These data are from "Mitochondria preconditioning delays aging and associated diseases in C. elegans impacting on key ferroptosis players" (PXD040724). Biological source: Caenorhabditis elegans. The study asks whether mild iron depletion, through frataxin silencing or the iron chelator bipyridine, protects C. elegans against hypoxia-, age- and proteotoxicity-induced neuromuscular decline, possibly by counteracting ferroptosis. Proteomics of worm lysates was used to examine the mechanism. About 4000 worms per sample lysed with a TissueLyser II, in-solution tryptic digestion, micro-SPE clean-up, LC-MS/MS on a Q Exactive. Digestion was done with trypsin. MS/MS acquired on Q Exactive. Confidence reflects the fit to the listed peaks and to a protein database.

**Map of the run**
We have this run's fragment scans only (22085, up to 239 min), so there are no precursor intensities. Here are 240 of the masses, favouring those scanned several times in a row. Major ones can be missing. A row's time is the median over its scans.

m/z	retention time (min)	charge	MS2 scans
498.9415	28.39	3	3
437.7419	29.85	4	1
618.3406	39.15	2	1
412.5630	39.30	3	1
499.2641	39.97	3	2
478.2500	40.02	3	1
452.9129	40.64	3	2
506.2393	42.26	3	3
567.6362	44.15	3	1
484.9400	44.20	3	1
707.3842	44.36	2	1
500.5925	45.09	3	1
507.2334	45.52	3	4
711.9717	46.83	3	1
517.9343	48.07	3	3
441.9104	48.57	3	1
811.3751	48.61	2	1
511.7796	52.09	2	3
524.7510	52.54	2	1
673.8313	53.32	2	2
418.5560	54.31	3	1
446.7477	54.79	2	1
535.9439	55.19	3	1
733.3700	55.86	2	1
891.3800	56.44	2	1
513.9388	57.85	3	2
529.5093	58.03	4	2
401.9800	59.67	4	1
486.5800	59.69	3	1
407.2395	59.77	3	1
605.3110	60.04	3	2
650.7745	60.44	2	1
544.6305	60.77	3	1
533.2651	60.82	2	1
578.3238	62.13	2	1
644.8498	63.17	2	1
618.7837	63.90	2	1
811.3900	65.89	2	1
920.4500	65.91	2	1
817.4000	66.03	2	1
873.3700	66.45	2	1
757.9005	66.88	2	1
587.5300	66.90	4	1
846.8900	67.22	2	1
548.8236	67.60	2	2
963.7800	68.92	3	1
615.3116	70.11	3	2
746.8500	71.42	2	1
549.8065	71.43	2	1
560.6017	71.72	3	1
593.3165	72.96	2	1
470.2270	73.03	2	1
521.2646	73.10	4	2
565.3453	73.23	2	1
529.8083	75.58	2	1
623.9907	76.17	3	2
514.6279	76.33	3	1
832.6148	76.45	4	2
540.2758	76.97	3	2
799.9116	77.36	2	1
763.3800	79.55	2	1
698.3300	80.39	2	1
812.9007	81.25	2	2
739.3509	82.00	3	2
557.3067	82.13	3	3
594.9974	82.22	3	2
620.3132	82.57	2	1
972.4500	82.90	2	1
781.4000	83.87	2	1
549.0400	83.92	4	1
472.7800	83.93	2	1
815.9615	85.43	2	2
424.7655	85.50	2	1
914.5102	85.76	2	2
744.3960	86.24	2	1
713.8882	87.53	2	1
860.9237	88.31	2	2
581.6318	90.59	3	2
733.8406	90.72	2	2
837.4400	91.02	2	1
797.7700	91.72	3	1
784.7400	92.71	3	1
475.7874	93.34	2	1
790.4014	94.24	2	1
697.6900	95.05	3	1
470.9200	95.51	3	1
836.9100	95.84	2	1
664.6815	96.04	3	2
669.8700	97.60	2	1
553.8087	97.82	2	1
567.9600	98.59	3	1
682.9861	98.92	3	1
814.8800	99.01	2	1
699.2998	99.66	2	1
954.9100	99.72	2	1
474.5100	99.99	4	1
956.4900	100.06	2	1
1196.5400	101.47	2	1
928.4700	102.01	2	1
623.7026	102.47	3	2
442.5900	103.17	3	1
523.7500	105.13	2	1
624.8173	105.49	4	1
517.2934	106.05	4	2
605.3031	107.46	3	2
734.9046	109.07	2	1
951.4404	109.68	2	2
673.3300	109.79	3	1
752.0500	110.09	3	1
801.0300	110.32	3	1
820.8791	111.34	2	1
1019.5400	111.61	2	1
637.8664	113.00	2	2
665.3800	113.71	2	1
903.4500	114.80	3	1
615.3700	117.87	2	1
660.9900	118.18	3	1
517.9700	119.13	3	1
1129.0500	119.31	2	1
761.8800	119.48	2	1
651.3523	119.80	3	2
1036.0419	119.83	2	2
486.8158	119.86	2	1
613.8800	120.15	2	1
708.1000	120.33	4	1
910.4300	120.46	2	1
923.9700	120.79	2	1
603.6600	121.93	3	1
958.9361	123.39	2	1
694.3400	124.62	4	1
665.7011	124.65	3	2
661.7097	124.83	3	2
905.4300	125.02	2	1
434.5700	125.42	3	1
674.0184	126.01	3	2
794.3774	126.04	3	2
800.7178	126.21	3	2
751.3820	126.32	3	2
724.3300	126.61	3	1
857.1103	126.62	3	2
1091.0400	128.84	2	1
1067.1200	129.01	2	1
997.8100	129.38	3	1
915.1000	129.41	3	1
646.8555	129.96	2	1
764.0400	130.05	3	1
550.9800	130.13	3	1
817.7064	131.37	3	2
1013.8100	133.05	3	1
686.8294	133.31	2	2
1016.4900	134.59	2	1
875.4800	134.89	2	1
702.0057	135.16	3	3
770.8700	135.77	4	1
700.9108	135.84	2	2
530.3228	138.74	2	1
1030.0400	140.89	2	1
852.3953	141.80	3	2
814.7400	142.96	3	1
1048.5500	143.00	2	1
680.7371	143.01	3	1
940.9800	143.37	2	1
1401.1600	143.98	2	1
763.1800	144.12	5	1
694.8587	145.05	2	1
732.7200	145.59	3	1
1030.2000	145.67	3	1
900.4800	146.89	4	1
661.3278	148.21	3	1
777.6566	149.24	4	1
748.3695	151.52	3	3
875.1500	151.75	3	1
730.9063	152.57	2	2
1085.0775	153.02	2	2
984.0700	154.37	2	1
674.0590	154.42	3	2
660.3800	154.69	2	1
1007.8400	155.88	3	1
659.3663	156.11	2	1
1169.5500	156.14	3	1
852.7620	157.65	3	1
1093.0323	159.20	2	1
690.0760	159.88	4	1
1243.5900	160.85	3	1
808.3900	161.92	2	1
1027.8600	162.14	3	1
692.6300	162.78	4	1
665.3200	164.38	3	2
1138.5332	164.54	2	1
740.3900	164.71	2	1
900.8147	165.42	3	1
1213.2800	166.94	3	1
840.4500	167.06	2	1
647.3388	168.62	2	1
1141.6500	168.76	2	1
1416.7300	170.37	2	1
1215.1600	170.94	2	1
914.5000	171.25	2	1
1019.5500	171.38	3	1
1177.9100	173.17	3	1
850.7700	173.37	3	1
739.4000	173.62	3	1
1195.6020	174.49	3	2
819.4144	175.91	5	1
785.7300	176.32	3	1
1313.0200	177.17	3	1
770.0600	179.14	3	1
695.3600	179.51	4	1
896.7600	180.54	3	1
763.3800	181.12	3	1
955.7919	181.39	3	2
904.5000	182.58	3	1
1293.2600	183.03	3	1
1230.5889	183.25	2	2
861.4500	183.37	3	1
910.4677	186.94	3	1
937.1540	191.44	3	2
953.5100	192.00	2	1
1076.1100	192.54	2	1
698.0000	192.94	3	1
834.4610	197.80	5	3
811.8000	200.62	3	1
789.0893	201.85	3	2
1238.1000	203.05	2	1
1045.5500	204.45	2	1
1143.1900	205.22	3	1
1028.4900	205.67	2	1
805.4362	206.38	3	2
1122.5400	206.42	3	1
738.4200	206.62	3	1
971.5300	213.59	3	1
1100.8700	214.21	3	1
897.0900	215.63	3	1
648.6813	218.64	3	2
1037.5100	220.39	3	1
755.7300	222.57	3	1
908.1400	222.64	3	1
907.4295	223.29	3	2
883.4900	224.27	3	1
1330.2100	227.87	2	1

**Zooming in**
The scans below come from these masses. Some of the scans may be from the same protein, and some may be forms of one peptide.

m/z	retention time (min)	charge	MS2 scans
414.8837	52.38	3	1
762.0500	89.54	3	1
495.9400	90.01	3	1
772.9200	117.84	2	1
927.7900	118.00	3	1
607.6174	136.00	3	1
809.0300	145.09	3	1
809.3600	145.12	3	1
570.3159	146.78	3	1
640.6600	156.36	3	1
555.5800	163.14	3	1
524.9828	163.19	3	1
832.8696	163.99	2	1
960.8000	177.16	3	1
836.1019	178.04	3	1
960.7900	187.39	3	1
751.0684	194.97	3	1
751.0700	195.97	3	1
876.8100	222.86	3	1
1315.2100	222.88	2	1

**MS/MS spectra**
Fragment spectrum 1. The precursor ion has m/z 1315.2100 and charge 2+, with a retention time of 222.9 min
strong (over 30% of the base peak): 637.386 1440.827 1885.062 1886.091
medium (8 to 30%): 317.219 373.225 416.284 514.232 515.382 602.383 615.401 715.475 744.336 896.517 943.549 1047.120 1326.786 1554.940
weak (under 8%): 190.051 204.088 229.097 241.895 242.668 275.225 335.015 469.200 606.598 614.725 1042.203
What each peak is: 1440.827 -> y14; 1885.062 -> y18; 602.383 -> y6; 744.336 -> b7; 317.219 -> y3; 1326.786 -> y13; 715.475 -> y7; 416.284 -> y4
Peptide call: VMGINNDPSFLNLAENAIISVVAVK isolated at M+1
Confidence: high

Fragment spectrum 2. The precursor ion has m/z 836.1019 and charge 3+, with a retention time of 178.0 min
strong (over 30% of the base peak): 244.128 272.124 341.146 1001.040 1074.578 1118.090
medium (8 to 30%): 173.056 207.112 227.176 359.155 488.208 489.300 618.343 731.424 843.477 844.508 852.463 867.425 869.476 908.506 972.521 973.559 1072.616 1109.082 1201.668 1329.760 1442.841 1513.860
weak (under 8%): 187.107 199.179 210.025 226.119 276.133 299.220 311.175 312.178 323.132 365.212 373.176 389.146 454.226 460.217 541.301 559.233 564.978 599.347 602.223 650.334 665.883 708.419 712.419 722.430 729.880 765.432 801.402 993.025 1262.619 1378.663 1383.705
What each peak is: 1118.090 -> y20++; 1001.040 -> y18++; 1074.578 -> y19++; 272.124 -> b3; 341.146 -> b4-H2O; 244.128 -> a3; 973.559 -> y8; 1201.668 -> y10; 618.343 -> y5; 1329.760 -> y11; 173.056 -> b2; 1442.841 -> y12; 731.424 -> y6; 844.508 -> y7; 1109.082 -> y20-H2O++; 1072.616 -> y9; 359.155 -> b4; 972.521 -> y17++; 227.176 -> int II; 1513.860 -> y13; 489.300 -> y4; 843.477 -> y15++; 488.208 -> b5-H2O; 199.179 -> int II-CO; 187.107 -> int VS
Peptide call: DGVSFGEETAALKEVEIIEQTIK
Confidence: very high

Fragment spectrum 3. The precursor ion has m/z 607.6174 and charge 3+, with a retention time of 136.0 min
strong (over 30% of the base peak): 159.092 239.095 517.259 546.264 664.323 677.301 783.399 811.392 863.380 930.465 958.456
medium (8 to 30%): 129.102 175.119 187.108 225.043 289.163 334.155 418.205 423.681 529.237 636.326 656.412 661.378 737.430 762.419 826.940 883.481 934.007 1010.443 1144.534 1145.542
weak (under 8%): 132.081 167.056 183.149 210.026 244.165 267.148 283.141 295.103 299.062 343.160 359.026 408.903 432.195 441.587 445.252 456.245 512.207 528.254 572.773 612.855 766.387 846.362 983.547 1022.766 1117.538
What each peak is: 159.092 -> immonium W; 811.392 -> b7; 664.323 -> b6; 677.301 -> y5; 863.380 -> y6; 958.456 -> b8; 546.264 -> y4; 783.399 -> a7; 930.465 -> a8; 517.259 -> b5; 1010.443 -> y7; 636.326 -> a6; 289.163 -> y2; 175.119 -> y1; 418.205 -> y3; 423.681 -> y6-NH3++; 529.237 -> y4-NH3; 334.155 -> int FW; 1145.542 -> b9 isotope; 1144.534 -> b9; 528.254 -> y4-H2O; 846.362 -> y6-NH3; 572.773 -> b9++; 432.195 -> y6++
Peptide call: RAMSAFFFWMQENR
Confidence: very high

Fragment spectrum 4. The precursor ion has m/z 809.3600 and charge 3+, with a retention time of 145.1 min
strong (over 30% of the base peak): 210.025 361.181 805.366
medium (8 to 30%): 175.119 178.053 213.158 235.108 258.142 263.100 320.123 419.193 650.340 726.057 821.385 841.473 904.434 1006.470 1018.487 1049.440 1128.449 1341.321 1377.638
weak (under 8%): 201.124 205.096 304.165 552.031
What each peak is: 805.366 -> y7; 361.181 -> y3; 320.123 -> b3; 1018.487 -> y9; 904.434 -> y8; 419.193 -> b4; 263.100 -> b2; 175.119 -> y1; 1049.440 -> b9; 235.108 -> a2; 205.096 -> int FG; 304.165 -> y2
Peptide call: DFGVQIC(+57.02)NDPFNNVSEIDGER isolated at M+1
Confidence: low
Alternative assignments: DFGVQIC(+57.02)NDPFN(+0.98)NVSEIDGER (low)
A deamidated peptide is hard to tell from a heavier isotope of the unmodified one.

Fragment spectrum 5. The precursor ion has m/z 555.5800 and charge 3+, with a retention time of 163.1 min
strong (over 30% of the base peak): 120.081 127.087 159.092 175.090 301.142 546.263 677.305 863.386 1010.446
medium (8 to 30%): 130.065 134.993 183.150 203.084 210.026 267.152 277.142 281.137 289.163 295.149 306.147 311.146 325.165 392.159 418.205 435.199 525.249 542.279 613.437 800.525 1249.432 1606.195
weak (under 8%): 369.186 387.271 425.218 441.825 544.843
Against scan 3, this peptide measures about 156.11 Da lighter. Shared peaks include scan 3's y2, y3, y4, y5, y6 and y7.
What each peak is: 677.305 -> y5; 120.081 -> immonium F; 159.092 -> immonium W; 546.263 -> y4; 863.386 -> y6; 175.090 -> a2; 1010.446 -> y7; 289.163 -> y2; 306.147 -> int SAF; 418.205 -> y3; 203.084 -> b2
Peptide call: AMSAFFFWMQENR
Confidence: very high

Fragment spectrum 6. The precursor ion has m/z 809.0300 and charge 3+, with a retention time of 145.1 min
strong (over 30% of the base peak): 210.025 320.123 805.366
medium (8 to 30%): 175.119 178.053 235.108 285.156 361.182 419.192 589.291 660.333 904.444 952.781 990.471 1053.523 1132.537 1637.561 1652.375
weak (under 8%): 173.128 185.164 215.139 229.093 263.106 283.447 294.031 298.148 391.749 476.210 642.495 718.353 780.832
What each peak is: 805.366 -> y7; 320.123 -> b3; 361.182 -> y3; 175.119 -> y1; 904.444 -> y8; 235.108 -> a2; 589.291 -> y5; 1132.537 -> y10; 419.192 -> b4; 285.156 -> int GVQ; 660.333 -> b6; 229.093 -> int NN; 476.210 -> y4; 263.106 -> b2
Peptide call: DFGVQIC(+57.02)NDPFNNVSEIDGER
Confidence: very high

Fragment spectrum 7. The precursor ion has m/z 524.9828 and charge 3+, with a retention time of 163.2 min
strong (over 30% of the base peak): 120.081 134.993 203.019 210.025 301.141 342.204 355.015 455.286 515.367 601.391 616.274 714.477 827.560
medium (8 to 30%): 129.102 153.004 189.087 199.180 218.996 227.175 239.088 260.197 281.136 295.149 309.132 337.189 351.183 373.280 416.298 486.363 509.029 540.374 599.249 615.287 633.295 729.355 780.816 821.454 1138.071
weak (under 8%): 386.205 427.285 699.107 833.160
What each peak is: 827.560 -> y7; 342.204 -> int LLD; 714.477 -> y6; 601.391 -> y5; 120.081 -> b2-H2O++; 455.286 -> int ILLD; 616.274 -> b5-NH3; 373.280 -> y3; 615.287 -> b5-H2O; 260.197 -> y2; 486.363 -> y4; 129.102 -> y1-H2O; 633.295 -> b5; 729.355 -> b6-NH3
Peptide call: QKDNFILLDILLK
Confidence: very high

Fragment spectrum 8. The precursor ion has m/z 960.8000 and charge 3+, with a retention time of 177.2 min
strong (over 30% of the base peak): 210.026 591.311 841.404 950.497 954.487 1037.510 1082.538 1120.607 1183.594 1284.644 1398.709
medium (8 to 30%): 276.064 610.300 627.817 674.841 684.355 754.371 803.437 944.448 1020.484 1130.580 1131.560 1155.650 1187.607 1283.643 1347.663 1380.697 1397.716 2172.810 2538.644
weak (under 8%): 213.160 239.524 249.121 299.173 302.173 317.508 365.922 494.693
What each peak is: 841.404 -> y7; 954.487 -> y8; 1183.594 -> y10; 1284.644 -> y11; 1082.538 -> y9; 591.311 -> y5; 1398.709 -> y12 isotope; 754.371 -> y6; 1397.716 -> y12; 1380.697 -> y12-NH3; 1020.484 -> b17++; 302.173 -> int STL
Peptide call: FKN(+0.98)GELFDDWETLTTQLSYSTLDR
Confidence: low
Alternative assignments: FKNGELFDDWETLTTQLSYSTLDR isolated at M+1 (very low)
A deamidated peptide is hard to tell from a heavier isotope of the unmodified one.

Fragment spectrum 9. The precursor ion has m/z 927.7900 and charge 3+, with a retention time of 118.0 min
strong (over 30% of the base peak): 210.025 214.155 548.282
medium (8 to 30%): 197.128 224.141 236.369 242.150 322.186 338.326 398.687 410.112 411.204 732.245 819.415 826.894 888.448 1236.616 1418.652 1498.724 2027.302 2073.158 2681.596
What each peak is: 548.282 -> y4; 214.155 -> a2; 888.448 -> y7; 1236.616 -> y10; 826.894 -> y14++; 322.186 -> y2; 224.141 -> b2-H2O; 411.204 -> b3-NH3; 242.150 -> b2
Peptide call: QIWATNTITVSDVDYNAPKDPEFR isolated at M+1
Confidence: moderate
Alternative assignments: QIWATN(+0.98)TITVSDVDYNAPKDPEFR (very low)
A deamidated peptide is hard to tell from a heavier isotope of the unmodified one.

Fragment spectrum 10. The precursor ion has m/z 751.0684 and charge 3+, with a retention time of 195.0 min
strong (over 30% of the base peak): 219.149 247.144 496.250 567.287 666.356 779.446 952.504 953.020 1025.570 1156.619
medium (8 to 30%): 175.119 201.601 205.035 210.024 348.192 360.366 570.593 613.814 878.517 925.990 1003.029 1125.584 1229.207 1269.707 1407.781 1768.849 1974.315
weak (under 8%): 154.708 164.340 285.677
What each peak is: 219.149 -> a2; 247.144 -> b2; 952.504 -> y17++; 1156.619 -> y10; 567.287 -> y5; 666.356 -> y6; 496.250 -> y4; 1025.570 -> y9; 779.446 -> y7; 1003.029 -> y18++; 1269.707 -> y11; 348.192 -> b3; 878.517 -> y8; 175.119 -> y1; 613.814 -> b11++
Peptide call: FVTPATIDHLMFVLVAGYTR
Confidence: very high

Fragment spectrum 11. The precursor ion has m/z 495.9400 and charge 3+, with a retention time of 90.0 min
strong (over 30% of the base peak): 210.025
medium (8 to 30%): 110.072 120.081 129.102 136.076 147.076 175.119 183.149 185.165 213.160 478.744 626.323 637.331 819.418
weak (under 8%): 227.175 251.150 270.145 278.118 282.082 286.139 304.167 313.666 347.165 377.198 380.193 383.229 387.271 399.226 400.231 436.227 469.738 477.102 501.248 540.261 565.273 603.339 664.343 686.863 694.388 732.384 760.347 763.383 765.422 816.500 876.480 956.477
What each peak is: 185.165 -> a2; 120.081 -> immonium F; 110.072 -> immonium H; 637.331 -> y11++; 819.418 -> y7; 478.744 -> y8++; 175.119 -> y1; 213.160 -> b2; 956.477 -> y8; 686.863 -> y12++; 387.271 -> y3; 603.339 -> y5; 469.738 -> y8-H2O++; 732.384 -> y6; 304.167 -> int VGF
Peptide call: IVGFLHSETDLVR
Confidence: very high

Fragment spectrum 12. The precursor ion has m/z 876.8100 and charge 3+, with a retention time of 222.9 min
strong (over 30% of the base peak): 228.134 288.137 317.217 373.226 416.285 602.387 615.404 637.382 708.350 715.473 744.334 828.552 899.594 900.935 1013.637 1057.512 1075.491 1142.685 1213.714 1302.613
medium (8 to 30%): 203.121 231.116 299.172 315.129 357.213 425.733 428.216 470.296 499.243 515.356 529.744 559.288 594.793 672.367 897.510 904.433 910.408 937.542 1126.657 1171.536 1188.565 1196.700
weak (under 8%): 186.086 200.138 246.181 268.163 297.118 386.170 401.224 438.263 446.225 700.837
What each peak is: 715.473 -> y7; 828.552 -> y8; 1142.685 -> y11; 1075.491 -> b10; 1013.637 -> y10; 1213.714 -> y12; 602.387 -> y6; 744.334 -> b7; 1302.613 -> b12; 317.217 -> y3; 228.134 -> int IN; 416.285 -> y4; 288.137 -> b3; 899.594 -> y9; 373.226 -> a4; 910.408 -> b9-H2O; 1196.700 -> y12-NH3; 515.356 -> y5; 1188.565 -> b11; 203.121 -> a2; 299.172 -> int NLA; 559.288 -> int PSFLN; 672.367 -> int PSFLNL; 315.129 -> int AEN; 1171.536 -> b11-NH3; 428.216 -> int NLAE; 231.116 -> b2; 357.213 -> int SVVA; 186.086 -> int NA; 246.181 -> y2; 200.138 -> int IN-CO; 297.118 -> int AEN-H2O; 386.170 -> int AENA; 401.224 -> b4
Peptide call: VMGINNDPSFLNLAENAIISVVAVK
Confidence: very high

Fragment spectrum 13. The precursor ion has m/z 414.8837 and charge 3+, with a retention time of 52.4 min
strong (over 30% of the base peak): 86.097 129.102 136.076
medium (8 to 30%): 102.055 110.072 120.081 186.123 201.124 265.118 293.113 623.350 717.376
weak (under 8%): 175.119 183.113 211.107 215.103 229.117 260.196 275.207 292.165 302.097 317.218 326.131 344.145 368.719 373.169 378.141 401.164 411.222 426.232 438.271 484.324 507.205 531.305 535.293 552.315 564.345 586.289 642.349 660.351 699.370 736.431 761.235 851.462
What each peak is: 86.097 -> immonium L/I; 136.076 -> immonium Y; 129.102 -> y1-H2O; 201.124 -> int EV-CO; 265.118 -> a2; 623.350 -> y5; 293.113 -> b2; 102.055 -> immonium E; 851.462 -> y7; 552.315 -> y4; 736.431 -> y6; 215.103 -> int VD; 275.207 -> y2; 292.165 -> int YK; 438.271 -> y3; 211.107 -> int EV-H2O; 229.117 -> int EV; 368.719 -> y6++; 507.205 -> b4; 535.293 -> y4-NH3; 426.232 -> y7++; 326.131 -> int EVD-H2O; 344.145 -> int EVD
Peptide call: YEVDIANYKK
Confidence: very high
Apparently also in the isolation window: IGEDVGKI [z=2] - 260.196 -> y2; 317.218 -> y3; 660.351 -> y6; 699.370 -> b7; 717.376 -> y7

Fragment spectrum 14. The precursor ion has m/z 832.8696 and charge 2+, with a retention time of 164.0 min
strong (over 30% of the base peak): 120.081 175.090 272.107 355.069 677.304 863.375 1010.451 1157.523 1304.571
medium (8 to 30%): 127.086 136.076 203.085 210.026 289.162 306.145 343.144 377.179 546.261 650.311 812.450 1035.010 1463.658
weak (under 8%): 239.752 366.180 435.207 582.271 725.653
The same neutral mass as scan 5, at another charge. Recurring here: that scan's b2, y2, y4, y5, y6 and y7.
What each peak is: 1010.451 -> y7; 863.375 -> y6; 1157.523 -> y8; 1304.571 -> y9; 677.304 -> y5; 120.081 -> immonium F; 175.090 -> a2; 272.107 -> b3-H2O; 306.145 -> int SAF; 289.162 -> y2; 203.085 -> b2; 546.261 -> y4; 343.144 -> b4-H2O; 366.180 -> int AFF
Peptide call: AMSAFFFWMQENR
Confidence: very high

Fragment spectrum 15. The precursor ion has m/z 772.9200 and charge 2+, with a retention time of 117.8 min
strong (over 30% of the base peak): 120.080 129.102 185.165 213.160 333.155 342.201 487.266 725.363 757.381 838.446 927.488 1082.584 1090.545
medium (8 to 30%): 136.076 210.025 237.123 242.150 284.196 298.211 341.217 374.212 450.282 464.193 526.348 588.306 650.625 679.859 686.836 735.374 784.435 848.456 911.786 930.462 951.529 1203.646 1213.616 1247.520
What each peak is: 757.381 -> y6; 213.160 -> b2; 927.488 -> y8; 342.201 -> b3; 1090.545 -> y9; 185.165 -> a2; 136.076 -> immonium Y; 1203.646 -> y10
Peptide call: LVEIYGIPENIER
Confidence: high

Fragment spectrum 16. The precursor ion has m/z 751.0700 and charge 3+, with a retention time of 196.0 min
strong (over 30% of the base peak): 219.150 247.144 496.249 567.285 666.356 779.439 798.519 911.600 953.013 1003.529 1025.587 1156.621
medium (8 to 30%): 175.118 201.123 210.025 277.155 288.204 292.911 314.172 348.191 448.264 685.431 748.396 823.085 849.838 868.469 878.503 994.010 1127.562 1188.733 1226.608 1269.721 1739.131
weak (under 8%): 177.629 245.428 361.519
Same precursor as scan 10. The peaks in common include scan 10's y4, y5, y6, y7, y8, y9, y10 and y11.
What each peak is: 219.150 -> a2; 247.144 -> b2; 567.285 -> y5; 666.356 -> y6; 496.249 -> y4; 779.439 -> y7; 1025.587 -> y9; 1156.621 -> y10; 878.503 -> y8; 1269.721 -> y11; 1226.608 -> b11; 868.469 -> y15++; 348.191 -> b3; 994.010 -> y18-H2O++; 201.123 -> int VT; 175.118 -> y1
Peptide call: FVTPATIDHLMFVLVAGYTR
Confidence: very high

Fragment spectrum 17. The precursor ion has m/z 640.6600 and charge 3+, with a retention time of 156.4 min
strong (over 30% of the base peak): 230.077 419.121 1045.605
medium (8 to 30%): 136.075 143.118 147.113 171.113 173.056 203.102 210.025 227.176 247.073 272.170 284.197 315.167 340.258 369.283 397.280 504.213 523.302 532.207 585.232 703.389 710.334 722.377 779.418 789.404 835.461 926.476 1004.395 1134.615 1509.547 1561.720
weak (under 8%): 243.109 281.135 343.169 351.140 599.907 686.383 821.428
What each peak is: none
Peptide call: unassigned

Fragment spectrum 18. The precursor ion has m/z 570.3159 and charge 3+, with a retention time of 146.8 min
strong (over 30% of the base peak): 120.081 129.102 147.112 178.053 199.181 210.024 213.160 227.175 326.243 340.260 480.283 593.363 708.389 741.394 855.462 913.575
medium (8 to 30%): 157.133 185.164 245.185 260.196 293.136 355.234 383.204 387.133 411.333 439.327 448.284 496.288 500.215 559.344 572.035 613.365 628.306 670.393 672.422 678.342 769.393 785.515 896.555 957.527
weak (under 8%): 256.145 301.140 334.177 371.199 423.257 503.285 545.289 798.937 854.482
What each peak is: 855.462 -> y7; 129.102 -> y1-H2O; 708.389 -> y6; 120.081 -> immonium F; 593.363 -> y5; 480.283 -> y4; 147.112 -> y1; 741.394 -> b6; 387.133 -> int PEC(+57.02); 260.196 -> y2; 500.215 -> int LPEC(+57.02); 371.199 -> b6++; 334.177 -> int LGY; 854.482 -> b7; 423.257 -> y3
Peptide call: IKLPEC(+57.02)LFDLGYLK
Confidence: very high
Apparently also in the isolation window: ILQILAEIVK [z=2] - 227.175 -> b2; 355.234 -> b3; 559.344 -> y5; 672.422 -> y6; 785.515 -> y7

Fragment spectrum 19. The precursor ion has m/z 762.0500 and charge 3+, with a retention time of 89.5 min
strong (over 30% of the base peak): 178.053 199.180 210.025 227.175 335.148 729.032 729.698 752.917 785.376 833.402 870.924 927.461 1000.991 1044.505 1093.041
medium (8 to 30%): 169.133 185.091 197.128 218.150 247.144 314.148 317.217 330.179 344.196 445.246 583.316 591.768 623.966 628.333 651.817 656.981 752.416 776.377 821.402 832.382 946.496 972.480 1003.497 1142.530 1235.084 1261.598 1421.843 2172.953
What each peak is: 1044.505 -> y18++; 870.924 -> y15++; 1000.991 -> y17++; 927.461 -> y16++; 729.032 -> y19+++; 785.376 -> y7; 1093.041 -> y19++; 169.133 -> a2; 583.316 -> y5; 445.246 -> int PSFL; 1142.530 -> y10; 317.217 -> y3; 218.150 -> y2; 197.128 -> b2
Peptide call: VPSFLVIRDDEEVSDEHVAK
Confidence: very high

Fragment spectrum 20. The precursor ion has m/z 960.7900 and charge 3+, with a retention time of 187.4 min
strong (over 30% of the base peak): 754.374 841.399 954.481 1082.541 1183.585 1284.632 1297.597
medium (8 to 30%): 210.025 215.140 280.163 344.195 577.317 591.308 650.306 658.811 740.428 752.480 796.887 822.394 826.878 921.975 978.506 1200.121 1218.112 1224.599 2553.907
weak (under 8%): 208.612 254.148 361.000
What each peak is: 841.399 -> y7; 954.481 -> y8; 1284.632 -> y11; 1183.585 -> y10; 754.374 -> y6; 1082.541 -> y9; 591.308 -> y5; 215.140 -> int TL
Peptide call: FKN(+0.98)GELFDDWETLTTQLSYSTLDR
Confidence: moderate
Alternative assignments: FKNGELFDDWETLTTQLSYSTLDR isolated at M+1 (very low)
A deamidated peptide is hard to tell from a heavier isotope of the unmodified one.

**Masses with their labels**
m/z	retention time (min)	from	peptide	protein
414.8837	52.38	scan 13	YEVDIANYKK	hmg-1.1
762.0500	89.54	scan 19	VPSFLVIRDDEEVSDEHVAK	csr-1
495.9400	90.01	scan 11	IVGFLHSETDLVR	DUF4476 domain-containing protein (Q8ITY8)
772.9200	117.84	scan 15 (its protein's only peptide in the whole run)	LVEIYGIPENIER	fubl-3 (rests on one peptide)
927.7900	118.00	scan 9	QIWATNTITVSDVDYNAPKDPEFR isolated at M+1 (uncertain)	csr-1
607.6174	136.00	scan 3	RAMSAFFFWMQENR	hmg-1.1
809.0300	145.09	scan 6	DFGVQIC(+57.02)NDPFNNVSEIDGER	csr-1
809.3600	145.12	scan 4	DFGVQIC(+57.02)NDPFNNVSEIDGER isolated at M+1 (uncertain)	csr-1
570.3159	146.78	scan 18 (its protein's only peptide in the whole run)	IKLPEC(+57.02)LFDLGYLK	swsn-6 (rests on one peptide)
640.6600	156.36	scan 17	no label	-
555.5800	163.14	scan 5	AMSAFFFWMQENR	hmg-1.1
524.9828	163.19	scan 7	QKDNFILLDILLK	csr-1
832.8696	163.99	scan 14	AMSAFFFWMQENR	hmg-1.1
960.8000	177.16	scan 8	FKN(+0.98)GELFDDWETLTTQLSYSTLDR (uncertain)	csr-1
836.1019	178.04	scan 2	DGVSFGEETAALKEVEIIEQTIK	csr-1
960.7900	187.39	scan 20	FKN(+0.98)GELFDDWETLTTQLSYSTLDR (uncertain)	csr-1
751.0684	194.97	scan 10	FVTPATIDHLMFVLVAGYTR	csr-1
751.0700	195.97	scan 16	FVTPATIDHLMFVLVAGYTR	csr-1
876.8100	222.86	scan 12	VMGINNDPSFLNLAENAIISVVAVK	DUF4476 domain-containing protein (Q8ITY8)
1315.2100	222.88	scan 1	VMGINNDPSFLNLAENAIISVVAVK isolated at M+1	DUF4476 domain-containing protein (Q8ITY8)

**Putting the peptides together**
- Scans 1, 11 and 12: 2 peptides of DUF4476 domain-containing protein (CELE_R148.3, Q8ITY8). These scans cover residues 52-76 and 136-148 of its 1130 residues.
- Scans 2, 4, 6, 7, 8, 9, 10, 16, 19 and 20: 7 peptides of Piwi domain-containing protein (csr-1, H2KZD5). These scans cover residues 221-233, 441-464, 542-562, 590-609, 844-866, 940-959 and 1000-1023 of its 1030 residues.
- Scans 3, 5, 13 and 14: 3 peptides of HMG box domain-containing protein (hmg-1.1, G5EFV4). These scans cover residues 30-43 and 84-93 of its 95 residues.